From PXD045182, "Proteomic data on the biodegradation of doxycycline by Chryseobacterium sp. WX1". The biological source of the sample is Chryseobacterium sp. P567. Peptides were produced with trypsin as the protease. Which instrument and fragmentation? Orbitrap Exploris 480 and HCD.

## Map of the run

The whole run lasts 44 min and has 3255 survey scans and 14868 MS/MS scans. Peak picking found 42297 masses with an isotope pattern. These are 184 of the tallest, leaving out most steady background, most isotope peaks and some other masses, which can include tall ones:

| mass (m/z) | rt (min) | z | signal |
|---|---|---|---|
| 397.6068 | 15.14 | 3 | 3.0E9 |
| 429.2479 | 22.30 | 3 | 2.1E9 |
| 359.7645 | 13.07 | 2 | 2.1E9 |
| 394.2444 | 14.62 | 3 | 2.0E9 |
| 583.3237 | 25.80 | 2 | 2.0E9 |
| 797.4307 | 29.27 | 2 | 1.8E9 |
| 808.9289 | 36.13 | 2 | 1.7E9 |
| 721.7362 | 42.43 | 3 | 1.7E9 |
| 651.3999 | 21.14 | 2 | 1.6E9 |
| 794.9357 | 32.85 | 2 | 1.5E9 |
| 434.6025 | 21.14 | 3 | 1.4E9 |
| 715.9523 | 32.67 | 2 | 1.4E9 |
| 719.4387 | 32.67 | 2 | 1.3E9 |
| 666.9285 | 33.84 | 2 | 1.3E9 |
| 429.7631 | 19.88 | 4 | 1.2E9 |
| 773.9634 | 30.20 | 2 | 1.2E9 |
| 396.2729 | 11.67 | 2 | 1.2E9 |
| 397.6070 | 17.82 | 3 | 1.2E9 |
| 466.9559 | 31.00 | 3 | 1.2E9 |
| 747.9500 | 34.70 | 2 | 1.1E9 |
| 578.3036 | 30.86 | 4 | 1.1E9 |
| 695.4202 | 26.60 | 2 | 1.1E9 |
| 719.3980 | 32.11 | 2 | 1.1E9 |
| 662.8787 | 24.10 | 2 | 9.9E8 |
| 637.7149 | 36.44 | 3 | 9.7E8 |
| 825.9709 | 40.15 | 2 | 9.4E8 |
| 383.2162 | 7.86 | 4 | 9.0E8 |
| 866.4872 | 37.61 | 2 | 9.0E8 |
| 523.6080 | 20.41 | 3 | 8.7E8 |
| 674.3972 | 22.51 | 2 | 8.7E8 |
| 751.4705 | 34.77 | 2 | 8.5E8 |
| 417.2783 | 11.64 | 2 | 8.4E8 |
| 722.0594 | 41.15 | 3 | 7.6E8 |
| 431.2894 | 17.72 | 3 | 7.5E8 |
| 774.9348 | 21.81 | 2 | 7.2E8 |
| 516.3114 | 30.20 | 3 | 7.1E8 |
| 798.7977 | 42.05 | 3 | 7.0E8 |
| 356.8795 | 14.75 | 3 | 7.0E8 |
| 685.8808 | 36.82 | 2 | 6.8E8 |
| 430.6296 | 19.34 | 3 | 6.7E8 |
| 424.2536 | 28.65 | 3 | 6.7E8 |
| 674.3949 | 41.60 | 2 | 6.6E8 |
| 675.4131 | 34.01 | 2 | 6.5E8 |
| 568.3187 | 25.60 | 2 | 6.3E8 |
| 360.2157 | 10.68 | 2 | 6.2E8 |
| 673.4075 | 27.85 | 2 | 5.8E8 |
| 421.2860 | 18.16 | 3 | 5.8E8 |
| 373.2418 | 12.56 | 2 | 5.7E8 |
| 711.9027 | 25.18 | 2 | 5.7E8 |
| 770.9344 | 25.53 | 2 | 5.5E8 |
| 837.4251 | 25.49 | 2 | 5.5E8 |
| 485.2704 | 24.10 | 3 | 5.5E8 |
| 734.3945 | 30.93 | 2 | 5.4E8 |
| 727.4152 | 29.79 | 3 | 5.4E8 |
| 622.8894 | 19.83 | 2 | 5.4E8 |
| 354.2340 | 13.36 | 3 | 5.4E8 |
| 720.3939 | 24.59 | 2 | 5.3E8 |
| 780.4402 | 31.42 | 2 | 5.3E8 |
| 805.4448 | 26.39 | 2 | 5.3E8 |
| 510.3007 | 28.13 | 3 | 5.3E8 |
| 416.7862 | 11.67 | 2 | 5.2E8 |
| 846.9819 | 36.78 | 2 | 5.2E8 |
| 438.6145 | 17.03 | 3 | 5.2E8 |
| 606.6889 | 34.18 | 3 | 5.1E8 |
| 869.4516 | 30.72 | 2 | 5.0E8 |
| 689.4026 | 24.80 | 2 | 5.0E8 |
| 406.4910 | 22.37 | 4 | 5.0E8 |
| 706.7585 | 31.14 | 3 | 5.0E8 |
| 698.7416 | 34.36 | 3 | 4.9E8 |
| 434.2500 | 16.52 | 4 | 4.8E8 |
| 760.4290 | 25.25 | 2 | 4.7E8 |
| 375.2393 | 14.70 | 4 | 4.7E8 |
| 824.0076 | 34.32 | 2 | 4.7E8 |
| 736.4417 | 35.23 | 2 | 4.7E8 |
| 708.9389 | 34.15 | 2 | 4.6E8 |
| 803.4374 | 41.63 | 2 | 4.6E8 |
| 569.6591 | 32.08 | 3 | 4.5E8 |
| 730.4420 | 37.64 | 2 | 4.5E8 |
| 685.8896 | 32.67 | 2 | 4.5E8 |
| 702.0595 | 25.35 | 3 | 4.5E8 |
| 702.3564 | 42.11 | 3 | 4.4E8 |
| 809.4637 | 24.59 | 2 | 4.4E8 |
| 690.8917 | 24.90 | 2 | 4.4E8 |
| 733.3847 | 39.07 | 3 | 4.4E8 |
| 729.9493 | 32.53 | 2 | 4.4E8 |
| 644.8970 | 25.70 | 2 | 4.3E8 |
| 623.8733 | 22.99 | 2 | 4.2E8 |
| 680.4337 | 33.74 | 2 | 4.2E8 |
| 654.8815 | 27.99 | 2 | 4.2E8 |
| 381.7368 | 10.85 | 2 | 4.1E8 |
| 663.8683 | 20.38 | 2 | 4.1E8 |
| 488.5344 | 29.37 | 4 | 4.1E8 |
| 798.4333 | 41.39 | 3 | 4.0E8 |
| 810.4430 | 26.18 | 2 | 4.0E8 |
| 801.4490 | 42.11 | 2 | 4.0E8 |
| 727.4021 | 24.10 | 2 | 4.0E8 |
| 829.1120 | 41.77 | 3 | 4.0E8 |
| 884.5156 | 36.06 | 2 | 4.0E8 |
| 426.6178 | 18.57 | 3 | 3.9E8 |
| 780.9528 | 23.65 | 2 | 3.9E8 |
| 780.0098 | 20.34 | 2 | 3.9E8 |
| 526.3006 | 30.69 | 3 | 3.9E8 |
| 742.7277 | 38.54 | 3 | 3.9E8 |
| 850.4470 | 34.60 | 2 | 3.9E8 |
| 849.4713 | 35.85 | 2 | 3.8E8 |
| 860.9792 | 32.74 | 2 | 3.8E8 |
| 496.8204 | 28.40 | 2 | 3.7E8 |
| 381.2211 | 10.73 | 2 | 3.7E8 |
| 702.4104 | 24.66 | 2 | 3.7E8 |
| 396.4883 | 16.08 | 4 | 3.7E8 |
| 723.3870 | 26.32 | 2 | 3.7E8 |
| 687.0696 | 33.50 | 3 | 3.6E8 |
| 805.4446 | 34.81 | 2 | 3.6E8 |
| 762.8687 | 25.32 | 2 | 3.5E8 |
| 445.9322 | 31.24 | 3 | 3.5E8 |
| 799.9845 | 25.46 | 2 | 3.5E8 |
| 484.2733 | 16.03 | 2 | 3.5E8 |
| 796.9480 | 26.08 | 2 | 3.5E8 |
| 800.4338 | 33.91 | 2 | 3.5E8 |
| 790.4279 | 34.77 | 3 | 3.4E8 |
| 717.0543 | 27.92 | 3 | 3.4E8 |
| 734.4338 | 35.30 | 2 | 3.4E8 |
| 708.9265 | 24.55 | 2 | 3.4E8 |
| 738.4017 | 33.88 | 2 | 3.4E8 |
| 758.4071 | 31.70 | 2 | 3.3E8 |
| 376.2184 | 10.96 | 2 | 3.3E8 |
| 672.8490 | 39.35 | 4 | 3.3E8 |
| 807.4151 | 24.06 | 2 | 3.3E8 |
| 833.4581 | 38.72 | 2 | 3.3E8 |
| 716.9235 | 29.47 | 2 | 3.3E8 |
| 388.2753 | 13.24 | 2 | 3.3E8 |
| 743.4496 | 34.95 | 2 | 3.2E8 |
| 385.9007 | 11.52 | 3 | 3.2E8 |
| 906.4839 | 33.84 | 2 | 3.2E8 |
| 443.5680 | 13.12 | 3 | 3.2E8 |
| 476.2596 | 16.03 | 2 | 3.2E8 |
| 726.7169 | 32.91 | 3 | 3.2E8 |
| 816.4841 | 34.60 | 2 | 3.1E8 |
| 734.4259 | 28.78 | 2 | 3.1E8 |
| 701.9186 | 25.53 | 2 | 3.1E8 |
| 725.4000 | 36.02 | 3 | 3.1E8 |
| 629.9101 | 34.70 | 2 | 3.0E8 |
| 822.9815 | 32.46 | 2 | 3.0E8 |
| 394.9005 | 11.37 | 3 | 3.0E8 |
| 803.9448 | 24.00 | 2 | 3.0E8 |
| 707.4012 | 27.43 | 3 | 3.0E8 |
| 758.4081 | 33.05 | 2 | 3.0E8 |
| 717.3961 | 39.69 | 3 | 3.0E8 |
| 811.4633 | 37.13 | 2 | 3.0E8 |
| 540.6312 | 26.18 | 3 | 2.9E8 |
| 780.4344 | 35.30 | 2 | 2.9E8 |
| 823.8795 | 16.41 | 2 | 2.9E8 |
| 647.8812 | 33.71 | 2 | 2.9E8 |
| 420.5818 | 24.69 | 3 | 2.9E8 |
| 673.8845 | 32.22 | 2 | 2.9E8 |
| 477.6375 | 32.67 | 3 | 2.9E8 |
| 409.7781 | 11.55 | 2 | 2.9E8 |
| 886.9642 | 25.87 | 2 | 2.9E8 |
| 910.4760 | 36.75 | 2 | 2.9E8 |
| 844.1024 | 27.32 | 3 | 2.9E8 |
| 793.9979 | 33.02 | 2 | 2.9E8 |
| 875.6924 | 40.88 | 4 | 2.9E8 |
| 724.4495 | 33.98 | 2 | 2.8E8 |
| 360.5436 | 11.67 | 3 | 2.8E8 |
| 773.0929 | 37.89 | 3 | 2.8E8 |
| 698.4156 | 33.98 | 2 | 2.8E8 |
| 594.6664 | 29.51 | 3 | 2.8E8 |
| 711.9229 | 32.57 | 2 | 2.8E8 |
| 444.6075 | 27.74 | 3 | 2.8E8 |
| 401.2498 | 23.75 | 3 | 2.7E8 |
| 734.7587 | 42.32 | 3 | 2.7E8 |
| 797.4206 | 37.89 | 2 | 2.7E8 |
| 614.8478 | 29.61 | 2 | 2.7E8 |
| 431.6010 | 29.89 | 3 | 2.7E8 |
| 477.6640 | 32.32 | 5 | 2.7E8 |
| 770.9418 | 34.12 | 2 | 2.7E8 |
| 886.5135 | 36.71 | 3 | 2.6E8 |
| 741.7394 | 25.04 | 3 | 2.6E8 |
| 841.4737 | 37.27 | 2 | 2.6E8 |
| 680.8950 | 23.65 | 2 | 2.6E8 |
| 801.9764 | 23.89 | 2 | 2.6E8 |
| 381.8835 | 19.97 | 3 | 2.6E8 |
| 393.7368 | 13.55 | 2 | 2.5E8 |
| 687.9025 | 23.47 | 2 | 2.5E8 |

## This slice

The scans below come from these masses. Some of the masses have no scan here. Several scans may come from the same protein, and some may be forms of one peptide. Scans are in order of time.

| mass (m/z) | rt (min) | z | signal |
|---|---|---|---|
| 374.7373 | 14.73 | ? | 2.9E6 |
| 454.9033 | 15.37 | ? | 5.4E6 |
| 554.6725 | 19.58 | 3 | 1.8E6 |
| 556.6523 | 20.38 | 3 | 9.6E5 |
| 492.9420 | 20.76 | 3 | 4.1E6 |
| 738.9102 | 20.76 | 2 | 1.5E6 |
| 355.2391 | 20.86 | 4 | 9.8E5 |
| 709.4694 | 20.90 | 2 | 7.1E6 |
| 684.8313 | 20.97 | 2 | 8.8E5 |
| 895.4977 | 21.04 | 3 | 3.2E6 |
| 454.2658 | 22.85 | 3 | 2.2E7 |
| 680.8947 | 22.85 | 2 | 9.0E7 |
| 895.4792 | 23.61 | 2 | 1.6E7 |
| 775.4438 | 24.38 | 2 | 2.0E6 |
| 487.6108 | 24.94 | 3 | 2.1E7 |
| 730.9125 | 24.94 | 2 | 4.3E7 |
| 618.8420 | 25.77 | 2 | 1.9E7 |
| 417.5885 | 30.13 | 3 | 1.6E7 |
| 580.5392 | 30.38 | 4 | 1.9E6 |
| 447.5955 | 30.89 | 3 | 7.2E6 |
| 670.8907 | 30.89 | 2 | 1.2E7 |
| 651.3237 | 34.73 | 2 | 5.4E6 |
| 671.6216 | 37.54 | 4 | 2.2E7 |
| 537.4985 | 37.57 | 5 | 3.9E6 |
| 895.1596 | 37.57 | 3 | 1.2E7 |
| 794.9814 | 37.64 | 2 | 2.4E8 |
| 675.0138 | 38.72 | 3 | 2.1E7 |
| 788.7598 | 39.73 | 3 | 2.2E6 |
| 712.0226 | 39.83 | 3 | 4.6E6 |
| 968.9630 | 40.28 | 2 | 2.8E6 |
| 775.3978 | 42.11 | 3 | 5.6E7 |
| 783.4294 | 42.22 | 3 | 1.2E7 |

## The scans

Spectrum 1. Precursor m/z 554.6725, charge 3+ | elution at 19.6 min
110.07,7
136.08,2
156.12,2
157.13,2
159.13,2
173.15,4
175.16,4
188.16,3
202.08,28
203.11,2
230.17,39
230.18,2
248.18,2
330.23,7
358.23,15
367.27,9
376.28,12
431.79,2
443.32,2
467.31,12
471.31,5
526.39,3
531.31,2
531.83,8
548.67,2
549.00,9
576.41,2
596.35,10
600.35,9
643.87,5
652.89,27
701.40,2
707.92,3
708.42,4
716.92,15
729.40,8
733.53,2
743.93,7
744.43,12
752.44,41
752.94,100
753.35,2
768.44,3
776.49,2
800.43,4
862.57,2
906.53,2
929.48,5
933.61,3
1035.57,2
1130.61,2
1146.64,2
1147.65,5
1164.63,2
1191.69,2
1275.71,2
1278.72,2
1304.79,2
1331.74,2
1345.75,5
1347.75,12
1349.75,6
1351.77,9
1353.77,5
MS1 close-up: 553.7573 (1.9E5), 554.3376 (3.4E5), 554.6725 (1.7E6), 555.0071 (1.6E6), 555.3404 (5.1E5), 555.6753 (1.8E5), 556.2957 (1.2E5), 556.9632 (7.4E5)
Candidate peptides:
#1 (tmt)-QLEEAEK(tmt)K(tmt) (confident)
Peak assignments: 376.28 is y1 +K(tmt), 733.53 is y2 +K(tmt), 367.27 is y2^2+, 862.57 is y3 +E, 431.79 is y3^2+, 933.61 is y4 +A, 467.31 is y4^2+, 531.83 is y5^2+ +E, 1191.69 is y6 +E, 596.35 is y6^2+, 1304.79 is y7 +L, 652.89 is y7^2+, 358.23 is b1 +(tmt)-Q, 471.31 is b2 +L, 600.35 is b3 +E, 729.40 is b4 +E, 800.43 is b5 +A, 929.48 is b6 +E, 643.87 is b7^2+ +K(tmt), 330.23 is a1, 443.32 is a2, 701.40 is a4, 548.67 is prec-H2O^3+, 549.00 is prec-NH3^3+, 230.17 is tag ion

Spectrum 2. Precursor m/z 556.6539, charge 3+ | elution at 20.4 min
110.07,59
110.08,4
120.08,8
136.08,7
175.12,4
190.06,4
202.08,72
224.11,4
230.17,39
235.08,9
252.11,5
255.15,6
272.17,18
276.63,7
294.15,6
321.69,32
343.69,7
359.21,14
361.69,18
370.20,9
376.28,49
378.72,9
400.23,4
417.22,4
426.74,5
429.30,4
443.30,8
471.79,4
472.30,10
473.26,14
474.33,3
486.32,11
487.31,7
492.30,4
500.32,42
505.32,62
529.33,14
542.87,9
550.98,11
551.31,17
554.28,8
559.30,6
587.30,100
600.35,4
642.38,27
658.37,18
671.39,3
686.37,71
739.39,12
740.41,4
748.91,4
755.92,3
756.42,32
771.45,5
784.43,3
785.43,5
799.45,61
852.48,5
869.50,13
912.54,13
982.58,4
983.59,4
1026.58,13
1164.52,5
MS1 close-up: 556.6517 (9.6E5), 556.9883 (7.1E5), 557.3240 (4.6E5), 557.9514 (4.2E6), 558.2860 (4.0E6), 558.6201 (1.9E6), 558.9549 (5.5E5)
Candidate peptides:
#1 (tmt)-ENNVLINHEK(tmt) (confident)
Peak assignments: 376.28 is y1 +K(tmt), 505.32 is y2 +E, 642.38 is y3 +H, 321.69 is y3^2+, 756.42 is y4 +N, 378.72 is y4^2+, 869.50 is y5 +I, 359.21 is b1 +(tmt)-E, 473.26 is b2 +N, 587.30 is b3 +N, 686.37 is b4 +V, 799.45 is b5 +L, 912.54 is b6 +I, 1026.58 is b7 +N, 487.31 is y2-H2O, 739.39 is y4-NH3, 370.20 is y4-NH3^2+, 852.48 is y5-NH3, 426.74 is y5-NH3^2+, 559.30 is a3, 658.37 is a4, 771.45 is a5, 550.98 is prec-NH3^3+, 224.11 is int(NH-CO), 252.11 is int(NH), 110.07 is imm H, 230.17 is tag ion, 551.31 is prec-NH3^3+ iso1

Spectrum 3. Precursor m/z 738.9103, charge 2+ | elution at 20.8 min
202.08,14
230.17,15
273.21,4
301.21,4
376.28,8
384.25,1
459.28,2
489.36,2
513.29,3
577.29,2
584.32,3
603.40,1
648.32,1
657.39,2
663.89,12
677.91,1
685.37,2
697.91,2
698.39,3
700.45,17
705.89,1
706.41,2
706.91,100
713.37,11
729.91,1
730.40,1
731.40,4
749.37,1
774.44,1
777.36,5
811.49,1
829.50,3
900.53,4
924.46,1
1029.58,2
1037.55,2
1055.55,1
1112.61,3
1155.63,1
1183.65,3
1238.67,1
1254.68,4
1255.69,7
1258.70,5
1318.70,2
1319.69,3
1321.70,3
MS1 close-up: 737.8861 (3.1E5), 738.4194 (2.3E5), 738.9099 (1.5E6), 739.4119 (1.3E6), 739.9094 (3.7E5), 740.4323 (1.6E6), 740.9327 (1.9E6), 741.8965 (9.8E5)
Candidate peptides:
#1 (tmt)-AM(ox)EAEPNLK(tmt) (confident)
Peak assignments: 376.28 is y1 +K(tmt), 489.36 is y2 +L, 603.40 is y3 +N, 700.45 is y4 +P, 829.50 is y5 +E, 900.53 is y6 +A, 1029.58 is y7 +E, 301.21 is b1 +(tmt)-A, 577.29 is b3 +M(ox)E, 648.32 is b4 +A, 777.36 is b5 +E, 811.49 is y5-H2O, 1112.61 is y8-CH4SO, 384.25 is b2-CH4SO, 513.29 is b3-CH4SO, 584.32 is b4-CH4SO, 713.37 is b5-CH4SO, 924.46 is b7-CH4SO, 1037.55 is b8-CH4SO, 273.21 is a1, 749.37 is a5, 706.91 is prec-CH4SO^2+, 730.40 is prec-NH3^2+, 230.17 is tag ion

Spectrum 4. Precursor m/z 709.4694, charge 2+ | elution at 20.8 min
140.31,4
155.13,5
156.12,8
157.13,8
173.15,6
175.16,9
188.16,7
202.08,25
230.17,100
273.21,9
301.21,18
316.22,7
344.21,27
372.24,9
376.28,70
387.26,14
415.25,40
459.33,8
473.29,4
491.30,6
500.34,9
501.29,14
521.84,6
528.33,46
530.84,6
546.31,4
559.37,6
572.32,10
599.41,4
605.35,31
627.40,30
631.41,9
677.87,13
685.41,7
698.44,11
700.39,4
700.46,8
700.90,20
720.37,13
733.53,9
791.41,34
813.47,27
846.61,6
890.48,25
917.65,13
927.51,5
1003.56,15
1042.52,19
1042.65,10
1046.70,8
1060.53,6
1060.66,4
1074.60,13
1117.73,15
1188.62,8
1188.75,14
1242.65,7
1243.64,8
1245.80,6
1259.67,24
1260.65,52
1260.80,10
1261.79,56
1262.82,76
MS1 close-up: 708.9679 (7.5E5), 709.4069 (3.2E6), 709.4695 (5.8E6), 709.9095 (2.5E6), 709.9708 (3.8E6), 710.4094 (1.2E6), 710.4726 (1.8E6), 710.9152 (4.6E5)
Candidate peptides:
#1 (tmt)-AAEALK(tmt)K(tmt) (fairly confident)
#2 (tmt)-AAEAIK(tmt)K(tmt) (doubtful)
The I/L forms fit the peaks equally well.
Peak assignments (best match): 376.28 is y1 +K(tmt), 733.53 is y2 +K(tmt), 846.61 is y3 +L, 917.65 is y4 +A, 459.33 is y4^2+, 1046.70 is y5 +E, 1117.73 is y6 +A, 559.37 is y6^2+, 301.21 is b1 +(tmt)-A, 372.24 is b2 +A, 501.29 is b3 +E, 572.32 is b4 +A, 685.41 is b5 +L, 521.84 is b6^2+ +K(tmt), 273.21 is a1, 473.29 is a3, 700.46 is prec-H2O^2+, 230.17 is tag ion

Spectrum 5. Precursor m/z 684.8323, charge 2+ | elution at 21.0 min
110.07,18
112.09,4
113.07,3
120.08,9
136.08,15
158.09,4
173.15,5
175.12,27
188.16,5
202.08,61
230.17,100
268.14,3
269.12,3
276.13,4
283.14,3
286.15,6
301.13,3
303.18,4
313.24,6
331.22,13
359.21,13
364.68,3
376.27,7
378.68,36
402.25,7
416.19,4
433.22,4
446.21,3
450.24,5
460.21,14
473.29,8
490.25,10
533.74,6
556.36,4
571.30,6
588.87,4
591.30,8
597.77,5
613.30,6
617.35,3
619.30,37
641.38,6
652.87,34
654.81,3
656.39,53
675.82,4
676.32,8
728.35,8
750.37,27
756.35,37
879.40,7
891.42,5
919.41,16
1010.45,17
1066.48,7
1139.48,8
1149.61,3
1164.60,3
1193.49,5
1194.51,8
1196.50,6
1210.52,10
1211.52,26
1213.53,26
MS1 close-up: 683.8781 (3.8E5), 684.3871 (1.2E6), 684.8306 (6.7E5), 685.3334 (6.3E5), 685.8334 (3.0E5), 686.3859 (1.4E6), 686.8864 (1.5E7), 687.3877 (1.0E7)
Candidate peptides:
#1 (tmt)-EMEHYFQR (confident)
Peak assignments: 175.12 is y1 +R, 303.18 is y2 +Q, 450.24 is y3 +F, 613.30 is y4 +Y, 750.37 is y5 +H, 879.40 is y6 +E, 1010.45 is y7 +M, 359.21 is b1 +(tmt)-E, 490.25 is b2 +M, 619.30 is b3 +E, 756.35 is b4 +H, 378.68 is b4^2+, 919.41 is b5 +Y, 460.21 is b5^2+, 1066.48 is b6 +F, 533.74 is b6^2+, 597.77 is b7^2+ +Q, 158.09 is y1-NH3, 286.15 is y2-NH3, 433.22 is y3-NH3, 331.22 is a1, 591.30 is a3, 728.35 is a4, 891.42 is a5, 675.82 is prec-H2O^2+, 676.32 is prec-NH3^2+, 276.13 is int(FQ), 301.13 is int(HY), 110.07 is imm H, 112.09 is imm R-NH3, 120.08 is imm F, 136.08 is imm Y, 230.17 is tag ion

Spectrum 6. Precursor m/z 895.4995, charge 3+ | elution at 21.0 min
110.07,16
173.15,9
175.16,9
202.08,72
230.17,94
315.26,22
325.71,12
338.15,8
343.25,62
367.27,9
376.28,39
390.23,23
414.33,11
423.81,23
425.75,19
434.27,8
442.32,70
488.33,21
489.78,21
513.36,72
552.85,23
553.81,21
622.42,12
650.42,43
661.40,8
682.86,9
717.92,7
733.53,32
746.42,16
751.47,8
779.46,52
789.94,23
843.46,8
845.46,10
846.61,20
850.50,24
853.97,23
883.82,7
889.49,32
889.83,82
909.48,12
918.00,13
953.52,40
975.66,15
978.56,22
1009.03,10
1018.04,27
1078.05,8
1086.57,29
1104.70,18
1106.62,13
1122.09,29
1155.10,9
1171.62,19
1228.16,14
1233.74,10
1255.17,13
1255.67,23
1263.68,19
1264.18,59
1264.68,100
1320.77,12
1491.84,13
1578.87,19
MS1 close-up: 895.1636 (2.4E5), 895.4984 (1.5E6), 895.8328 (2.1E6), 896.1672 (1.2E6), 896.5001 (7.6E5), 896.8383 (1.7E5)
Candidate peptides:
#1 (tmt)-LVAHEAQQSGNSEEEIK(tmt)K(tmt) (confident)
Peak assignments: 376.28 is y1 +K(tmt), 733.53 is y2 +K(tmt), 367.27 is y2^2+, 846.61 is y3 +I, 423.81 is y3^2+, 975.66 is y4 +E, 488.33 is y4^2+, 1104.70 is y5 +E, 552.85 is y5^2+, 1233.74 is y6 +E, 1320.77 is y7 +S, 1491.84 is y9 +GN, 746.42 is y9^2+, 1578.87 is y10 +S, 789.94 is y10^2+, 853.97 is y11^2+ +Q, 918.00 is y12^2+ +Q, 953.52 is y13^2+ +A, 1018.04 is y14^2+ +E, 1086.57 is y15^2+ +H, 1122.09 is y16^2+ +A, 1171.62 is y17^2+ +V, 343.25 is b1 +(tmt)-L, 442.32 is b2 +V, 513.36 is b3 +A, 650.42 is b4 +H, 325.71 is b4^2+, 779.46 is b5 +E, 390.23 is b5^2+, 850.50 is b6 +A, 425.75 is b6^2+, 978.56 is b7 +Q, 489.78 is b7^2+, 1106.62 is b8 +Q, 553.81 is b8^2+, 682.86 is b11^2+ +SGN, 1155.10 is b17^2+, 845.46 is y11-NH3^2+, 909.48 is y12-NH3^2+, 1009.03 is y14-H2O^2+, 1078.05 is y15-NH3^2+, 315.26 is a1, 414.33 is a2, 622.42 is a4, 751.47 is a5, 889.49 is prec-H2O^3+, 889.83 is prec-NH3^3+, 338.15 is int(AHE), 110.07 is imm H, 230.17 is tag ion

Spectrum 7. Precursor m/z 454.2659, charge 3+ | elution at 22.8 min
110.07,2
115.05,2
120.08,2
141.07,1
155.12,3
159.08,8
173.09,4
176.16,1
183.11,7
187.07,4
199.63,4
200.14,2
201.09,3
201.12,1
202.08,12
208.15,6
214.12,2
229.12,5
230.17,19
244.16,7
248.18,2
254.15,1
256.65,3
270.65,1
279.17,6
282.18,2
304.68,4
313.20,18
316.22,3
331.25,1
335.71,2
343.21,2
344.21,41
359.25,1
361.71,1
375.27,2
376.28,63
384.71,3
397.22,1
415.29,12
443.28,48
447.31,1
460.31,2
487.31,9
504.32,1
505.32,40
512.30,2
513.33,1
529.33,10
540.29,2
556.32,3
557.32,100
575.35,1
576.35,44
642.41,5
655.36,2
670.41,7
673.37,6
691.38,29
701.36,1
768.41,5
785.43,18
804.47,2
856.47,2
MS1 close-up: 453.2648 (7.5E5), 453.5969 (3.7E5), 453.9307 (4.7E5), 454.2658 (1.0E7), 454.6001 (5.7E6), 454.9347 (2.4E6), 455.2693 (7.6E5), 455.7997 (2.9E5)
Candidate peptides:
#1 (tmt)-NVNIDAEK(tmt) (confident)
Peak assignments: 376.28 is y1 +K(tmt), 505.32 is y2 +E, 576.35 is y3 +A, 691.38 is y4 +D, 804.47 is y5 +I, 344.21 is b1 +(tmt)-N, 443.28 is b2 +V, 557.32 is b3 +N, 670.41 is b4 +I, 785.43 is b5 +D, 856.47 is b6 +A, 359.25 is y1-NH3, 487.31 is y2-H2O, 244.16 is y2-H2O^2+, 673.37 is y4-H2O, 540.29 is b3-NH3, 768.41 is b5-NH3, 316.22 is a1, 415.29 is a2, 529.33 is a3, 642.41 is a4, 159.08 is int(DA-CO), 173.09 is int(AE-CO), 187.07 is int(DA), 201.09 is int(AE), 201.12 is int(ID-CO), 214.12 is int(VN), 229.12 is int(ID), 230.17 is tag ion

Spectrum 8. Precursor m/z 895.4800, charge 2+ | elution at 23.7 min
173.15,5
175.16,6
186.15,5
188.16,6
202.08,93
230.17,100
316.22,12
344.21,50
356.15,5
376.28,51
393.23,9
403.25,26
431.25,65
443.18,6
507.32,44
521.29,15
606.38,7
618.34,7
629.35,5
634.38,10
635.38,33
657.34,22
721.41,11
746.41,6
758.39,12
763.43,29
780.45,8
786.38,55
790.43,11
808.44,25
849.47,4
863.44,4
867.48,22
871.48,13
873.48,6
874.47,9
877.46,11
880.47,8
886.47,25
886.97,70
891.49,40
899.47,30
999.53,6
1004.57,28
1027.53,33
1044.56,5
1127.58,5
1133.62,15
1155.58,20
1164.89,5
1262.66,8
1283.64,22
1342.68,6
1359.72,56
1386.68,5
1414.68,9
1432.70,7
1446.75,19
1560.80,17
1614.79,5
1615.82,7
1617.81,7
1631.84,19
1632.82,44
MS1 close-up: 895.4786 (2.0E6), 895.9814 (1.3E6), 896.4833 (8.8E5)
Candidate peptides:
#1 (tmt)-NSPEEIQQQMK(tmt) (confident)
Peak assignments: 376.28 is y1 +K(tmt), 507.32 is y2 +M, 635.38 is y3 +Q, 763.43 is y4 +Q, 891.49 is y5 +Q, 1004.57 is y6 +I, 1133.62 is y7 +E, 1262.66 is y8 +E, 1359.72 is y9 +P, 1446.75 is y10 +S, 344.21 is b1 +(tmt)-N, 431.25 is b2 +S, 657.34 is b4 +PE, 786.38 is b5 +E, 899.47 is b6 +I, 1027.53 is b7 +Q, 1155.58 is b8 +Q, 1283.64 is b9 +Q, 1414.68 is b10 +M, 618.34 is y3-NH3, 746.41 is y4-NH3, 874.47 is y5-NH3, 1342.68 is y9-NH3, 316.22 is a1, 403.25 is a2, 629.35 is a4, 758.39 is a5, 871.48 is a6, 999.53 is a7, 1127.58 is a8, 1386.68 is a10, 886.47 is prec-H2O^2+, 886.97 is prec-NH3^2+, 356.15 is int(PEE), 443.18 is int(SPEE), 230.17 is tag ion

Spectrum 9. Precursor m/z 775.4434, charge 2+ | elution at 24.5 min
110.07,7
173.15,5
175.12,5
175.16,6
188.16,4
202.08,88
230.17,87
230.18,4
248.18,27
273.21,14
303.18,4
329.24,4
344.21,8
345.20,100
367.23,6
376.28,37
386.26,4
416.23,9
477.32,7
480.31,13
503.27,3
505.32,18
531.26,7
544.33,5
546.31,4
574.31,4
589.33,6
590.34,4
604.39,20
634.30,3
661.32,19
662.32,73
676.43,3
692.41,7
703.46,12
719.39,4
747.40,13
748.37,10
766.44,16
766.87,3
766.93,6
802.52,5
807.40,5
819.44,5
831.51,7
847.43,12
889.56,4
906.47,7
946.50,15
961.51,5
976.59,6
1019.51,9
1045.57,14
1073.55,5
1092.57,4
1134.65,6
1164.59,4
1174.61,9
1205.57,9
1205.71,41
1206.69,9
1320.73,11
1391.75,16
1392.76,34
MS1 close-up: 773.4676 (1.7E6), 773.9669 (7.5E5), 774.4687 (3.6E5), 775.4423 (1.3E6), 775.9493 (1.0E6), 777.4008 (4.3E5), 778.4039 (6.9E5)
Candidate peptides:
#1 (tmt)-N(deam)ASASSVVVEK(tmt) (confident)
Peak assignments: 376.28 is y1 +K(tmt), 505.32 is y2 +E, 604.39 is y3 +V, 703.46 is y4 +V, 802.52 is y5 +V, 889.56 is y6 +S, 976.59 is y7 +S, 1134.65 is y9 +SA, 345.20 is b1 +(tmt)-N(deam), 416.23 is b2 +A, 503.27 is b3 +S, 574.31 is b4 +A, 748.37 is b6 +SS, 847.43 is b7 +V, 946.50 is b8 +V, 1045.57 is b9 +V, 1174.61 is b10 +E, 546.31 is a4, 819.44 is a7, 766.44 is prec-H2O^2+, 766.93 is prec-NH3^2+, 230.17 is tag ion

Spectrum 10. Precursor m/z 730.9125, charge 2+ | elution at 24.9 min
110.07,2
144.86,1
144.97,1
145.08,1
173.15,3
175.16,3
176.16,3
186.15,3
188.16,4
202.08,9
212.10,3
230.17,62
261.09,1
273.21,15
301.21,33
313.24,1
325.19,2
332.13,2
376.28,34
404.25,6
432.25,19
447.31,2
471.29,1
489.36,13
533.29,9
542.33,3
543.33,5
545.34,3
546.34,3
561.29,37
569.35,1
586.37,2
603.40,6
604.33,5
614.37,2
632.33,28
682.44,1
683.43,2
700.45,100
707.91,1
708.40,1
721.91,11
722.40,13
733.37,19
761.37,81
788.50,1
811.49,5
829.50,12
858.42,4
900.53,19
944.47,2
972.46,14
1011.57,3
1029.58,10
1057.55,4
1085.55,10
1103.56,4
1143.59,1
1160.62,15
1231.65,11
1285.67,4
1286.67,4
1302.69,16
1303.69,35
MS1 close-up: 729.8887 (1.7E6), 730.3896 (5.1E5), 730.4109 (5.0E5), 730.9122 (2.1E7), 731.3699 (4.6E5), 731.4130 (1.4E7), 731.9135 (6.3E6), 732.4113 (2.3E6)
Compared with scan 3, the neutral mass is about 16.00 Da lighter. Shared peaks include that scan's b1, y1, y2, y3, y4, y5, y6 and y7. Shifted by that mass: that scan's b3 to 561.29, b4 to 632.33, b5 to 761.37.
Candidate peptides:
#1 (tmt)-AMEAEPNLK(tmt) (confident)
Peak assignments: 376.28 is y1 +K(tmt), 489.36 is y2 +L, 603.40 is y3 +N, 700.45 is y4 +P, 829.50 is y5 +E, 900.53 is y6 +A, 1029.58 is y7 +E, 1160.62 is y8 +M, 301.21 is b1 +(tmt)-A, 432.25 is b2 +M, 561.29 is b3 +E, 632.33 is b4 +A, 761.37 is b5 +E, 858.42 is b6 +P, 972.46 is b7 +N, 1085.55 is b8 +L, 586.37 is y3-NH3, 682.44 is y4-H2O, 683.43 is y4-NH3, 811.49 is y5-H2O, 1011.57 is y7-H2O, 1143.59 is y8-NH3, 273.21 is a1, 404.25 is a2, 533.29 is a3, 604.33 is a4, 733.37 is a5, 944.47 is a7, 1057.55 is a8, 721.91 is prec-H2O^2+, 722.40 is prec-NH3^2+, 212.10 is int(PN), 261.09 is int(ME), 325.19 is int(PNL), 332.13 is int(MEA), 230.17 is tag ion

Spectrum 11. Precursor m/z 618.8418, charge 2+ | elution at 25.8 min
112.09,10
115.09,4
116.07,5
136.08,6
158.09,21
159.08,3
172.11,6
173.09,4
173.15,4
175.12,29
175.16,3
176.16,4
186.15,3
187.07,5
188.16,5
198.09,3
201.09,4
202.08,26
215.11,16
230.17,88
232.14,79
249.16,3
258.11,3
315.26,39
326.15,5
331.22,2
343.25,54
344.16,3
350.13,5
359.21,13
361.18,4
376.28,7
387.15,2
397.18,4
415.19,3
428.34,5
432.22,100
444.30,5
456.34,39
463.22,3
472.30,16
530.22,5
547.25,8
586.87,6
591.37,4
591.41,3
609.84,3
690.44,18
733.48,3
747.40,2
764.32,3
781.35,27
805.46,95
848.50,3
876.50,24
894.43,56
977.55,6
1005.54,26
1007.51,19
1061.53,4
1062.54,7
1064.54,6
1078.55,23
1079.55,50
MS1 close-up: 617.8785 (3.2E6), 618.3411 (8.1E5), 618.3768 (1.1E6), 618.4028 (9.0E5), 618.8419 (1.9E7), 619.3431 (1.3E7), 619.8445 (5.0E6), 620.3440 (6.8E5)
Candidate peptides:
#1 (tmt)-ILYADAEGR (confident)
Peak assignments: 175.12 is y1 +R, 232.14 is y2 +G, 361.18 is y3 +E, 432.22 is y4 +A, 547.25 is y5 +D, 781.35 is y7 +YA, 894.43 is y8 +L, 343.25 is b1 +(tmt)-I, 456.34 is b2 +L, 690.44 is b4 +YA, 805.46 is b5 +D, 876.50 is b6 +A, 1005.54 is b7 +E, 158.09 is y1-NH3, 215.11 is y2-NH3, 344.16 is y3-NH3, 415.19 is y4-NH3, 530.22 is y5-NH3, 764.32 is y7-NH3, 315.26 is a1, 428.34 is a2, 591.41 is a3, 848.50 is a6, 977.55 is a7, 609.84 is prec-H2O^2+, 159.08 is int(AD-CO), 173.09 is int(AE-CO), 187.07 is int(AD), 201.09 is int(AE), 258.11 is int(ADA), 350.13 is int(YAD), 387.15 is int(ADAE), 463.22 is int(LYAD), 112.09 is imm R-NH3, 136.08 is imm Y, 230.17 is tag ion

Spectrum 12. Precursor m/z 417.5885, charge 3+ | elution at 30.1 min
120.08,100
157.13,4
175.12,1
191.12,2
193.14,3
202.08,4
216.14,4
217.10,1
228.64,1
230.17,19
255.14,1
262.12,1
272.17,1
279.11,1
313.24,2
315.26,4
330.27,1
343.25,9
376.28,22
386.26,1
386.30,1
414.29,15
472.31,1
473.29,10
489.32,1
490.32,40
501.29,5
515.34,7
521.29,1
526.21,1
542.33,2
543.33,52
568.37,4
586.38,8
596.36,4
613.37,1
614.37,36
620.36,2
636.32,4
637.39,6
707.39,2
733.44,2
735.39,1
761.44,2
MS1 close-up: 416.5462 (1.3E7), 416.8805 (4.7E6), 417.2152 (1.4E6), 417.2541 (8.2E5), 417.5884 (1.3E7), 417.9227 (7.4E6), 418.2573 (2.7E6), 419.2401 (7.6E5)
Candidate peptides:
#1 (tmt)-IAEAFNK(tmt) (confident)
Peak assignments: 376.28 is y1 +K(tmt), 490.32 is y2 +N, 637.39 is y3 +F, 343.25 is b1 +(tmt)-I, 414.29 is b2 +A, 543.33 is b3 +E, 614.37 is b4 +A, 761.44 is b5 +F, 472.31 is y2-H2O, 473.29 is y2-NH3, 620.36 is y3-NH3, 596.36 is b4-H2O, 315.26 is a1, 386.30 is a2, 515.34 is a3, 586.38 is a4, 733.44 is a5, 262.12 is int(FN), 120.08 is imm F, 230.17 is tag ion

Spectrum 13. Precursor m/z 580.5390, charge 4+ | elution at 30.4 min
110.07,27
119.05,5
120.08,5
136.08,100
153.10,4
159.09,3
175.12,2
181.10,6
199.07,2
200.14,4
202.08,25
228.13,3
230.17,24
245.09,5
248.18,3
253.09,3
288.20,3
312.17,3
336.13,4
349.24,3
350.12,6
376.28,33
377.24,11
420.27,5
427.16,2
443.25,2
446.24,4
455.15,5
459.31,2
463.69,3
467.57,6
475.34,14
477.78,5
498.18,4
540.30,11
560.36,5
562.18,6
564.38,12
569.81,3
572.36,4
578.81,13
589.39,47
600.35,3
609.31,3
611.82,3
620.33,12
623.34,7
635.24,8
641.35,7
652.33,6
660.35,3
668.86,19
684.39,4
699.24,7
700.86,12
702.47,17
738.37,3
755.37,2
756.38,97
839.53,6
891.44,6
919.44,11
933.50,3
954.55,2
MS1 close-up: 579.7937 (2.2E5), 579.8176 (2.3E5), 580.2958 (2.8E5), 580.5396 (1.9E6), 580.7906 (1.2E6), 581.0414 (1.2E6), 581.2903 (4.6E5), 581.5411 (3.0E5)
Candidate peptides:
#1 (tmt)-FYTDYPM(ox)SDDHINVK(tmt) (confident)
Peak assignments: 376.28 is y1 +K(tmt), 475.34 is y2 +V, 589.39 is y3 +N, 702.47 is y4 +I, 839.53 is y5 +H, 420.27 is y5^2+, 954.55 is y6 +D, 477.78 is y6^2+, 578.81 is y8^2+ +SD, 652.33 is y9^2+ +M(ox), 700.86 is y10^2+ +P, 467.57 is y10^3+, 377.24 is b1 +(tmt)-F, 540.30 is b2 +Y, 641.35 is b3 +T, 756.38 is b4 +D, 919.44 is b5 +Y, 572.36 is y3-NH3, 569.81 is y8-H2O^2+, 620.33 is y9-CH4SO^2+, 668.86 is y10-CH4SO^2+, 623.34 is b3-H2O, 738.37 is b4-H2O, 349.24 is a1, 891.44 is a5, 200.14 is int(IN-CO), 228.13 is int(IN), 245.09 is int(PM(ox)), 253.09 is int(DH), 455.15 is int(SDDH), 562.18 is int(PM(ox)SDD), 699.24 is int(PM(ox)SDDH), 110.07 is imm H, 120.08 is imm F, 136.08 is imm Y, 230.17 is tag ion

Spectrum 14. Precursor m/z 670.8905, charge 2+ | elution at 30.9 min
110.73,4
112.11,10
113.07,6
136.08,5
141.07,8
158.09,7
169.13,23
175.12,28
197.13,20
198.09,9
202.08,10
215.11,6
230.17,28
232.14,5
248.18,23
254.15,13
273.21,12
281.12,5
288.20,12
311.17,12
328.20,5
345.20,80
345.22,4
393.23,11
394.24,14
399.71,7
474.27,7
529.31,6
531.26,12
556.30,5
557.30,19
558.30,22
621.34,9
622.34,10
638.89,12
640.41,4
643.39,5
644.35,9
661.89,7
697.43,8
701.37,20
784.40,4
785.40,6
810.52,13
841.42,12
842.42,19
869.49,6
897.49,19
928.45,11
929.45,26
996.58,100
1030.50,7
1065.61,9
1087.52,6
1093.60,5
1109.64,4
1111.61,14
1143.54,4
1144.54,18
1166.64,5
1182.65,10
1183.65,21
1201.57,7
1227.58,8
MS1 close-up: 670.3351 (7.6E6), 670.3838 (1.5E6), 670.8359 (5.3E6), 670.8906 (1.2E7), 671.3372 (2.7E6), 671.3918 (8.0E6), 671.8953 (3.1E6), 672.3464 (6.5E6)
Candidate peptides:
#1 (tmt)-N(deam)GEIGPVVLGR (confident)
Peak assignments: 175.12 is y1 +R, 232.14 is y2 +G, 345.22 is y3 +L, 640.41 is y6 +PVV, 697.43 is y7 +G, 810.52 is y8 +I, 996.58 is y10 +GE, 345.20 is b1 +(tmt)-N(deam), 531.26 is b3 +GE, 644.35 is b4 +I, 701.37 is b5 +G, 897.49 is b7 +PV, 1109.64 is b9 +VL, 158.09 is y1-NH3, 215.11 is y2-NH3, 328.20 is y3-NH3, 869.49 is a7, 661.89 is prec-H2O^2+, 254.15 is int(GPV), 230.17 is tag ion

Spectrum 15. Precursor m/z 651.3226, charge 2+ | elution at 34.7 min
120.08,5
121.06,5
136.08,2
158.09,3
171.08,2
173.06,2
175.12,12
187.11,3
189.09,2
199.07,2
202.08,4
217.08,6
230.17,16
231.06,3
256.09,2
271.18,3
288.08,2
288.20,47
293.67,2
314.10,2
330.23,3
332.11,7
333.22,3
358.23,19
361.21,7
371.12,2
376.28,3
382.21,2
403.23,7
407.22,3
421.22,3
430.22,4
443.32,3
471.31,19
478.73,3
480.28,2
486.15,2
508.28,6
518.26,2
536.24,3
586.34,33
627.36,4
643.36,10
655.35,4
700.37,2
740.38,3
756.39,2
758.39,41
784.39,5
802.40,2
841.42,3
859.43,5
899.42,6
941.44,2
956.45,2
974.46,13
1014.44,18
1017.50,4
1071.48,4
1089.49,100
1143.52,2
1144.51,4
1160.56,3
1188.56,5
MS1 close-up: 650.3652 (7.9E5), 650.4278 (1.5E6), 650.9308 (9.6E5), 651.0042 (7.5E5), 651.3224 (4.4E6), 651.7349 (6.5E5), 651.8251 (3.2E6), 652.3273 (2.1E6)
Candidate peptides:
#1 (tmt)-MFFEN(deam)DIR (confident)
Peak assignments: 175.12 is y1 +R, 288.20 is y2 +I, 403.23 is y3 +D, 518.26 is y4 +N(deam), 941.44 is y7 +FFE, 361.21 is b1 +(tmt)-M, 508.28 is b2 +F, 655.35 is b3 +F, 784.39 is b4 +E, 899.42 is b5 +N(deam), 1014.44 is b6 +D, 158.09 is y1-NH3, 271.18 is y2-NH3, 333.22 is a1, 480.28 is a2, 756.39 is a4, 120.08 is imm F, 230.17 is tag ion

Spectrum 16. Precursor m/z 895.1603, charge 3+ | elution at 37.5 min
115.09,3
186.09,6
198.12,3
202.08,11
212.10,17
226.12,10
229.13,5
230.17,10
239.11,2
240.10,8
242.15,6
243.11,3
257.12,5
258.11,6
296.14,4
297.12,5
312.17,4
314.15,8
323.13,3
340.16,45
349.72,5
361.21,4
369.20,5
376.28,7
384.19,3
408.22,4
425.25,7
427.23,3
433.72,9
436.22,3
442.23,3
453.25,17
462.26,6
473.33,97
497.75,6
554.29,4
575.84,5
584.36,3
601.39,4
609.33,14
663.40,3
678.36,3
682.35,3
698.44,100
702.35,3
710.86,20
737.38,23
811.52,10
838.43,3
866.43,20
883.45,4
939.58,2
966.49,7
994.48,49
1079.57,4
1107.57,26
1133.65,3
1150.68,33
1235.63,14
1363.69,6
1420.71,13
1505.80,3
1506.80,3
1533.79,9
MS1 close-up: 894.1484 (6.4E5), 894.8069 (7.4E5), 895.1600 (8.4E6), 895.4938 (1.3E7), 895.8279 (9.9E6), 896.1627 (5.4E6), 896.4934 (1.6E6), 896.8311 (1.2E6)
Candidate peptides:
#1 (tmt)-MTFQEQIQQGIPNQLPQPK(tmt) (confident)
Peak assignments: 376.28 is y1 +K(tmt), 473.33 is y2 +P, 601.39 is y3 +Q, 698.44 is y4 +P, 349.72 is y4^2+, 811.52 is y5 +L, 939.58 is y6 +Q, 1150.68 is y8 +PN, 575.84 is y8^2+, 361.21 is b1 +(tmt)-M, 462.26 is b2 +T, 609.33 is b3 +F, 737.38 is b4 +Q, 866.43 is b5 +E, 994.48 is b6 +Q, 1107.57 is b7 +I, 1235.63 is b8 +Q, 1363.69 is b9 +Q, 1420.71 is b10 +G, 1533.79 is b11 +I, 584.36 is y3-NH3, 1133.65 is y8-NH3, 838.43 is a5, 966.49 is a6, 1079.57 is a7, 1505.80 is a11, 186.09 is int(QG), 198.12 is int(PQ-CO), 212.10 is int(PN), 226.12 is int(PQ), 229.13 is int(QQ-CO), 240.10 is int(QE-H2O), 242.15 is int(QI), 243.11 is int(NQ), 257.12 is int(QQ), 258.11 is int(QE), 314.15 is int(QQG), 340.16 is int(PNQ), 427.23 is int(IQQG), 453.25 is int(IPNQ), 678.36 is int(PNQLPQ), 230.17 is tag ion, 1506.80 is a11 iso1

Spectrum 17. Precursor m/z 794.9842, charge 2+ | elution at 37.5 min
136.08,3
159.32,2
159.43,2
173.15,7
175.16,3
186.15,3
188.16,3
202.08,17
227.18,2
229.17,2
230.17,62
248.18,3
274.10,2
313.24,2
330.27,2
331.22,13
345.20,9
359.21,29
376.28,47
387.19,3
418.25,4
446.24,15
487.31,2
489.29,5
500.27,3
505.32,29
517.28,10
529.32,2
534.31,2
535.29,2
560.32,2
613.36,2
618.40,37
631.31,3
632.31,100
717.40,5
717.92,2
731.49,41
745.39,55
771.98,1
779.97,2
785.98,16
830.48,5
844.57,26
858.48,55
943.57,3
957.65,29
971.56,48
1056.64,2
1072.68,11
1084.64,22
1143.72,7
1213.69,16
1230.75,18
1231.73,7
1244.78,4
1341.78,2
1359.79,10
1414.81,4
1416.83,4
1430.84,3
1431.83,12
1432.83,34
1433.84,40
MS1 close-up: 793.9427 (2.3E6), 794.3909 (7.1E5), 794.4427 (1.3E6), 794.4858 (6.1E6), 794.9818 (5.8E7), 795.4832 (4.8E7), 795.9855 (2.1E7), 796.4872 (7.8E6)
Candidate peptides:
#1 (tmt)-ESADIILLEK(tmt) (confident)
Peak assignments: 376.28 is y1 +K(tmt), 505.32 is y2 +E, 618.40 is y3 +L, 731.49 is y4 +L, 844.57 is y5 +I, 957.65 is y6 +I, 1072.68 is y7 +D, 1143.72 is y8 +A, 1230.75 is y9 +S, 359.21 is b1 +(tmt)-E, 446.24 is b2 +S, 517.28 is b3 +A, 632.31 is b4 +D, 745.39 is b5 +I, 858.48 is b6 +I, 971.56 is b7 +L, 1084.64 is b8 +L, 1213.69 is b9 +E, 487.31 is y2-H2O, 331.22 is a1, 418.25 is a2, 489.29 is a3, 717.40 is a5, 830.48 is a6, 943.57 is a7, 1056.64 is a8, 785.98 is prec-H2O^2+, 227.18 is int(II), 274.10 is int(SAD), 387.19 is int(SADI), 230.17 is tag ion

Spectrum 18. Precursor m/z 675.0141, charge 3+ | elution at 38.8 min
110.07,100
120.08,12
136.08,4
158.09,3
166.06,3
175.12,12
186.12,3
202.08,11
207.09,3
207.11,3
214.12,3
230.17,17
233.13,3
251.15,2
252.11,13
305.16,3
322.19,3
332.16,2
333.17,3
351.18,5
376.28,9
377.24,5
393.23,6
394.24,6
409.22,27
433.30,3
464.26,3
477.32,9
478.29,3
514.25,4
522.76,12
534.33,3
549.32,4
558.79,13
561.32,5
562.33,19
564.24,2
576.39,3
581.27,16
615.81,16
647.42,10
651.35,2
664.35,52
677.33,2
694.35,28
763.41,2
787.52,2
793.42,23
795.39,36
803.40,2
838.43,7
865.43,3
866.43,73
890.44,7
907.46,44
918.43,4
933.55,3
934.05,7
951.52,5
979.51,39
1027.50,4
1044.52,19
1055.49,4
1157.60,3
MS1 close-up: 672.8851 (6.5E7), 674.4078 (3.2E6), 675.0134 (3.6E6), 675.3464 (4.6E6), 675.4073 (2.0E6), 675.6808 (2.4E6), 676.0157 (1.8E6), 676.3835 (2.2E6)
Candidate peptides:
#1 (tmt)-FTADMAIHNVIGDSFR (confident)
Peak assignments: 175.12 is y1 +R, 322.19 is y2 +F, 409.22 is y3 +S, 581.27 is y5 +GD, 694.35 is y6 +I, 793.42 is y7 +V, 907.46 is y8 +N, 1044.52 is y9 +H, 522.76 is y9^2+, 1157.60 is y10 +I, 377.24 is b1 +(tmt)-F, 478.29 is b2 +T, 549.32 is b3 +A, 664.35 is b4 +D, 795.39 is b5 +M, 866.43 is b6 +A, 979.51 is b7 +I, 558.79 is b8^2+ +H, 615.81 is b9^2+ +N, 158.09 is y1-NH3, 305.16 is y2-NH3, 564.24 is y5-NH3, 677.33 is y6-NH3, 890.44 is y8-NH3, 1027.50 is y9-NH3, 514.25 is y9-NH3^2+, 838.43 is a6, 951.52 is a7, 186.12 is int(NV-CO), 214.12 is int(NV), 251.15 is int(IH), 252.11 is int(HN), 351.18 is int(HNV), 464.26 is int(IHNV), 110.07 is imm H, 120.08 is imm F, 230.17 is tag ion

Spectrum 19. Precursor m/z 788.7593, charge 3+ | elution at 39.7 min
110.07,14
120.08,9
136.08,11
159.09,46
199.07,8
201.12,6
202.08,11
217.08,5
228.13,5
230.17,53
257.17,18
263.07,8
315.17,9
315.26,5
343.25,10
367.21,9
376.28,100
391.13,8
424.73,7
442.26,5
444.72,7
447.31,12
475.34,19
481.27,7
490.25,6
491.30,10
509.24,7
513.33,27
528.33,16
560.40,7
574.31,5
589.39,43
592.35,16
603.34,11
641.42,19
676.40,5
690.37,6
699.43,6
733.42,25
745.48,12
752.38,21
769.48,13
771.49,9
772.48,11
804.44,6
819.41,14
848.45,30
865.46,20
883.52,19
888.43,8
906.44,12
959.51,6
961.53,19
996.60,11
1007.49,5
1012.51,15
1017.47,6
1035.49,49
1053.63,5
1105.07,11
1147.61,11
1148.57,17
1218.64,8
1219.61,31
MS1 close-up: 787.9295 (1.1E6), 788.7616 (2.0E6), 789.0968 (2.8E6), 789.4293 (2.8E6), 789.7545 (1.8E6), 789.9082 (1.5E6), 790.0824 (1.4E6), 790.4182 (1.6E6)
Candidate peptides:
#1 (tmt)-LNAIQNIGAM(ox)DILC(cam)TDK(tmt) (confident)
Peak assignments: 376.28 is y1 +K(tmt), 491.30 is y2 +D, 592.35 is y3 +T, 752.38 is y4 +C(cam), 865.46 is y5 +L, 343.25 is b1 +(tmt)-L, 528.33 is b3 +NA, 641.42 is b4 +I, 769.48 is b5 +Q, 883.52 is b6 +N, 996.60 is b7 +I, 1053.63 is b8 +G, 848.45 is y5-NH3, 424.73 is y5-NH3^2+, 961.53 is y6-NH3, 481.27 is y6-NH3^2+, 315.26 is a1, 391.13 is int(GAM(ox)D), 230.17 is tag ion

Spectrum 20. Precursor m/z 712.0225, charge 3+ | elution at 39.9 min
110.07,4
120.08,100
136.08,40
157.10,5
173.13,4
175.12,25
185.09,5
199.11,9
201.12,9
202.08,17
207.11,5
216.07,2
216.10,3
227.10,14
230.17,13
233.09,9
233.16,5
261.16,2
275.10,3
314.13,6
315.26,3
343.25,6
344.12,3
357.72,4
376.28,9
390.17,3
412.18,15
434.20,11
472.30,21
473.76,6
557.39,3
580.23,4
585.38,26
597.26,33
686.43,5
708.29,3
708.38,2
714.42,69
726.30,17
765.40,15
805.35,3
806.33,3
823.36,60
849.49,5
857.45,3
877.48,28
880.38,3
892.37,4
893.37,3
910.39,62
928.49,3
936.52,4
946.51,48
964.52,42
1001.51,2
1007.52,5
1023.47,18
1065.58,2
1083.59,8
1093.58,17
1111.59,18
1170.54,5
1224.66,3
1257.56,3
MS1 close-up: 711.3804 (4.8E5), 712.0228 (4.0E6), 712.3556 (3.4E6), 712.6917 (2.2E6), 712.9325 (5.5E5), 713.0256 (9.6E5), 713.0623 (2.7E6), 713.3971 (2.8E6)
Candidate peptides:
#1 (tmt)-IEIEYSFISPEYGSDR (confident)
Peak assignments: 175.12 is y1 +R, 434.20 is y4 +GSD, 597.26 is y5 +Y, 726.30 is y6 +E, 823.36 is y7 +P, 412.18 is y7^2+, 910.39 is y8 +S, 1023.47 is y9 +I, 1170.54 is y10 +F, 1257.56 is y11 +S, 343.25 is b1 +(tmt)-I, 472.30 is b2 +E, 585.38 is b3 +I, 714.42 is b4 +E, 877.48 is b5 +Y, 964.52 is b6 +S, 1111.59 is b7 +F, 1224.66 is b8 +I, 580.23 is y5-NH3, 708.29 is y6-H2O, 805.35 is y7-H2O, 806.33 is y7-NH3, 892.37 is y8-H2O, 893.37 is y8-NH3, 946.51 is b6-H2O, 1093.58 is b7-H2O, 315.26 is a1, 557.39 is a3, 686.43 is a4, 849.49 is a5, 936.52 is a6, 1083.59 is a7, 157.10 is int(SP-CO), 173.13 is int(IS-CO), 185.09 is int(SP), 199.11 is int(PE-CO), 201.12 is int(IS), 227.10 is int(PE), 233.16 is int(FI-CO), 261.16 is int(FI), 314.13 is int(SPE), 390.17 is int(PEY), 120.08 is imm F, 136.08 is imm Y, 230.17 is tag ion

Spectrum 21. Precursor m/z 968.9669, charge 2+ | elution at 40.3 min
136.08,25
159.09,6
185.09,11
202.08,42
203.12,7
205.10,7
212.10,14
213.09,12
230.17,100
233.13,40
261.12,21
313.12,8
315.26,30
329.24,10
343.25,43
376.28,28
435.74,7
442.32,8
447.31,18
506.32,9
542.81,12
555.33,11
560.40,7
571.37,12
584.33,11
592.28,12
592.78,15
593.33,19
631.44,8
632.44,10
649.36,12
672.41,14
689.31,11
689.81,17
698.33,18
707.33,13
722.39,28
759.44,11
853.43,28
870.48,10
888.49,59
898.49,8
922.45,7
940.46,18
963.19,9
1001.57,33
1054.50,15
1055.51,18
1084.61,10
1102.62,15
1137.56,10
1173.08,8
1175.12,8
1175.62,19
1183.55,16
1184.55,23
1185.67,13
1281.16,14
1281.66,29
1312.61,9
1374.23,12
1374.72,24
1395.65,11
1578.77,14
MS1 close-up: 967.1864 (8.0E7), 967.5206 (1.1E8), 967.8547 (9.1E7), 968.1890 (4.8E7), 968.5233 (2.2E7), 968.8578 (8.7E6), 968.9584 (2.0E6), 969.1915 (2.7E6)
Candidate peptides:
#1 (tmt)-YLSEMSNEQTLVMY (fairly confident)
Peak assignments: 313.12 is y2 +MY, 506.32 is b2 +(tmt)-YL, 722.39 is b4 +SE, 853.43 is b5 +M, 940.46 is b6 +S, 1054.50 is b7 +N, 1183.55 is b8 +E, 922.45 is b6-H2O, 136.08 is imm Y, 230.17 is tag ion, 1055.51 is b7 iso1, 1184.55 is b8 iso1

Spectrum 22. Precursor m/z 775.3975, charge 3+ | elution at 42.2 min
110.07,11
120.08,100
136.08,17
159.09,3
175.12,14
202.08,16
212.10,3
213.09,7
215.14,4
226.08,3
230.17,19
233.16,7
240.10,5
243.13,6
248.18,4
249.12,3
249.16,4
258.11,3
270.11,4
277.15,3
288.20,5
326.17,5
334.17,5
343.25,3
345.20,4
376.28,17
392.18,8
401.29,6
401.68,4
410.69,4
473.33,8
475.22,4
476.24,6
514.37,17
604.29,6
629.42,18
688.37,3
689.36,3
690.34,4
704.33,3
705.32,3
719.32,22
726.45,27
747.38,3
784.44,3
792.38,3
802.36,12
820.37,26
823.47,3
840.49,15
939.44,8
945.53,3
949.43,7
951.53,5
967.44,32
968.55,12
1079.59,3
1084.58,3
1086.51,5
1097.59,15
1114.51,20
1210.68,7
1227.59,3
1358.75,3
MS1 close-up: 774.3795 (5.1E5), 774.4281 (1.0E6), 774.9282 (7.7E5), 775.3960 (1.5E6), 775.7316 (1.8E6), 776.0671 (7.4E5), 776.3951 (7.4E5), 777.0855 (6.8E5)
Candidate peptides:
#1 (tmt)-DMQDTFFIEQNPDILLR (confident)
Peak assignments: 175.12 is y1 +R, 288.20 is y2 +L, 401.29 is y3 +L, 514.37 is y4 +I, 726.45 is y6 +PD, 840.49 is y7 +N, 968.55 is y8 +Q, 1097.59 is y9 +E, 1210.68 is y10 +I, 345.20 is b1 +(tmt)-D, 476.24 is b2 +M, 604.29 is b3 +Q, 719.32 is b4 +D, 820.37 is b5 +T, 967.44 is b6 +F, 1114.51 is b7 +F, 1227.59 is b8 +I, 823.47 is y7-NH3, 951.53 is y8-NH3, 1079.59 is y9-H2O, 802.36 is b5-H2O, 949.43 is b6-H2O, 792.38 is a5, 939.44 is a6, 1086.51 is a7, 212.10 is int(NP), 213.09 is int(PD), 215.14 is int(IE-CO), 240.10 is int(EQ-H2O), 243.13 is int(IE), 249.12 is int(TF), 258.11 is int(EQ), 326.17 is int(PDI), 120.08 is imm F, 230.17 is tag ion

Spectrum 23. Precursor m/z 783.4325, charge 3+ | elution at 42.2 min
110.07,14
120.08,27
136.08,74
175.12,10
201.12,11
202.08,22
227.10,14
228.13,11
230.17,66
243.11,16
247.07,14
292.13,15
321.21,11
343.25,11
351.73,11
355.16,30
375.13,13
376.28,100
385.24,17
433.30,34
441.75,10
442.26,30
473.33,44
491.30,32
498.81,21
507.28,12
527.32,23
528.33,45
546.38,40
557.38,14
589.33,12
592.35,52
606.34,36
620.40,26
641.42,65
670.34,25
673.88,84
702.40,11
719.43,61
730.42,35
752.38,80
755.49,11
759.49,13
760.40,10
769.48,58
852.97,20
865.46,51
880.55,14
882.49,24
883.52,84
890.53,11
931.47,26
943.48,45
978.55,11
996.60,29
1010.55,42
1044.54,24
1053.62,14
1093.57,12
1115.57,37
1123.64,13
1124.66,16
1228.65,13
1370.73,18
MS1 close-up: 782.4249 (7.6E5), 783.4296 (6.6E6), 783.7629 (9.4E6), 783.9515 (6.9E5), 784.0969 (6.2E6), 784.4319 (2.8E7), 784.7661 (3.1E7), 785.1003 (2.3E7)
Against scan 19, this peptide measures about 15.98 Da lighter. The peaks in common include that scan's b6, b7, b8, y1, y2, y3, y4 and y5.
Candidate peptides:
#1 (tmt)-LNAIQNIGAMDILC(cam)TDK(tmt) (confident)
Peak assignments: 376.28 is y1 +K(tmt), 491.30 is y2 +D, 592.35 is y3 +T, 752.38 is y4 +C(cam), 865.46 is y5 +L, 978.55 is y6 +I, 1093.57 is y7 +D, 343.25 is b1 +(tmt)-L, 528.33 is b3 +NA, 641.42 is b4 +I, 769.48 is b5 +Q, 883.52 is b6 +N, 996.60 is b7 +I, 1053.62 is b8 +G, 1124.66 is b9 +A, 1370.73 is b11 +MD, 375.13 is int(GAMD), 230.17 is tag ion

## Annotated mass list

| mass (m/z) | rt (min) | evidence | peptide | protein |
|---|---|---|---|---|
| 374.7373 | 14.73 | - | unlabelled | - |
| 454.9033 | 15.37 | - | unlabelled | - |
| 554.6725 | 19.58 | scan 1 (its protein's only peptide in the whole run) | (tmt)-QLEEAEK(tmt)K(tmt) | Lysine transporter LysE (A0A411DS26) (rests on one peptide) |
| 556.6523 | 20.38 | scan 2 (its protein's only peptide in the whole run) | (tmt)-ENNVLINHEK(tmt) | Uncharacterized protein (A0A5R9PR38) (rests on one peptide) |
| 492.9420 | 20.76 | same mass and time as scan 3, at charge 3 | (tmt)-AM(ox)EAEPNLK(tmt) | hutU |
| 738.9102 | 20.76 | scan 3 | (tmt)-AM(ox)EAEPNLK(tmt) | hutU |
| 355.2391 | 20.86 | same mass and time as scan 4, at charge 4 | (tmt)-AAEALK(tmt)K(tmt) | mgtA |
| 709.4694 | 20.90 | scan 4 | (tmt)-AAEALK(tmt)K(tmt) | mgtA |
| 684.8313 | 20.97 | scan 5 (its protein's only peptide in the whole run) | (tmt)-EMEHYFQR | Response regulator transcription factor (A0A411DM50) (rests on one peptide) |
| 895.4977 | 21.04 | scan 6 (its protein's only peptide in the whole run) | (tmt)-LVAHEAQQSGNSEEEIK(tmt)K(tmt) | SDR family oxidoreductase (A0A411DN09) (rests on one peptide) |
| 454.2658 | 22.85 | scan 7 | (tmt)-NVNIDAEK(tmt) | pheS |
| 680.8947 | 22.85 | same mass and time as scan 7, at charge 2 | (tmt)-NVNIDAEK(tmt) | pheS |
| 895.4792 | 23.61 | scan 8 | (tmt)-NSPEEIQQQMK(tmt) | hutU |
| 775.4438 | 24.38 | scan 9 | (tmt)-N(deam)ASASSVVVEK(tmt) | pheS |
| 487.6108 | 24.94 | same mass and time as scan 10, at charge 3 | (tmt)-AMEAEPNLK(tmt) | hutU |
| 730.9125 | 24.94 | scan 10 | (tmt)-AMEAEPNLK(tmt) | hutU |
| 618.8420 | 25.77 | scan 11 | (tmt)-ILYADAEGR | hutU |
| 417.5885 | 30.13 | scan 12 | (tmt)-IAEAFNK(tmt) | hutU |
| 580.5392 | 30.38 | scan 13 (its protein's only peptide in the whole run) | (tmt)-FYTDYPM(ox)SDDHINVK(tmt) | Exonuclease domain-containing protein (A0AAD0Z3X7) (rests on one peptide) |
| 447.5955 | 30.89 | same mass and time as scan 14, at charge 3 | (tmt)-N(deam)GEIGPVVLGR | hutU |
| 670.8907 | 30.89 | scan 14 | (tmt)-N(deam)GEIGPVVLGR | hutU |
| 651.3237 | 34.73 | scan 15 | (tmt)-MFFEN(deam)DIR | pheS |
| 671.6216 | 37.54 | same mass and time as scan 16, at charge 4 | (tmt)-MTFQEQIQQGIPNQLPQPK(tmt) | hutU |
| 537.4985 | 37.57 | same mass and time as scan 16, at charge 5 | (tmt)-MTFQEQIQQGIPNQLPQPK(tmt) | hutU |
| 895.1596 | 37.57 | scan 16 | (tmt)-MTFQEQIQQGIPNQLPQPK(tmt) | hutU |
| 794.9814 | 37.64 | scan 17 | (tmt)-ESADIILLEK(tmt) | mgtA |
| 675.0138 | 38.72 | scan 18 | (tmt)-FTADMAIHNVIGDSFR | hutU |
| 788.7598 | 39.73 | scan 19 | (tmt)-LNAIQNIGAM(ox)DILC(cam)TDK(tmt) | mgtA |
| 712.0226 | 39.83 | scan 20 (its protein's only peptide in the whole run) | (tmt)-IEIEYSFISPEYGSDR | M1 family peptidase (A0A411DSL7) (rests on one peptide) |
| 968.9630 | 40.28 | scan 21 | (tmt)-YLSEMSNEQTLVMY | hutU |
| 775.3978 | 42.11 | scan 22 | (tmt)-DMQDTFFIEQNPDILLR | pheS |
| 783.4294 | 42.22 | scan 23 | (tmt)-LNAIQNIGAMDILC(cam)TDK(tmt) | mgtA |

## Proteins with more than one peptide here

- Scans 3, 8, 10, 11, 12, 14, 16, 18 and 21: 8 peptides of Urocanate hydratase (hutU, A0A411DMG6, Chryseobacterium indologenes). These scans cover residues 1-19, 143-156, 472-482, 504-512, 515-521, 525-535, 559-574 and 641-649 of its 661 residues.
- Scans 4, 17, 19 and 23: 3 peptides of Magnesium-transporting ATPase, P-type 1 (mgtA, A0AAD0Z0D1, Chryseobacterium indologenes). These scans cover residues 130-136, 338-354 and 658-667 of its 890 residues.
- Scans 7, 9, 15 and 22: 4 peptides of Phenylalanine--tRNA ligase alpha subunit (pheS, A0A411DQ78, Chryseobacterium indologenes). These scans cover residues 75-85, 147-163, 289-296 and 321-328 of its 336 residues.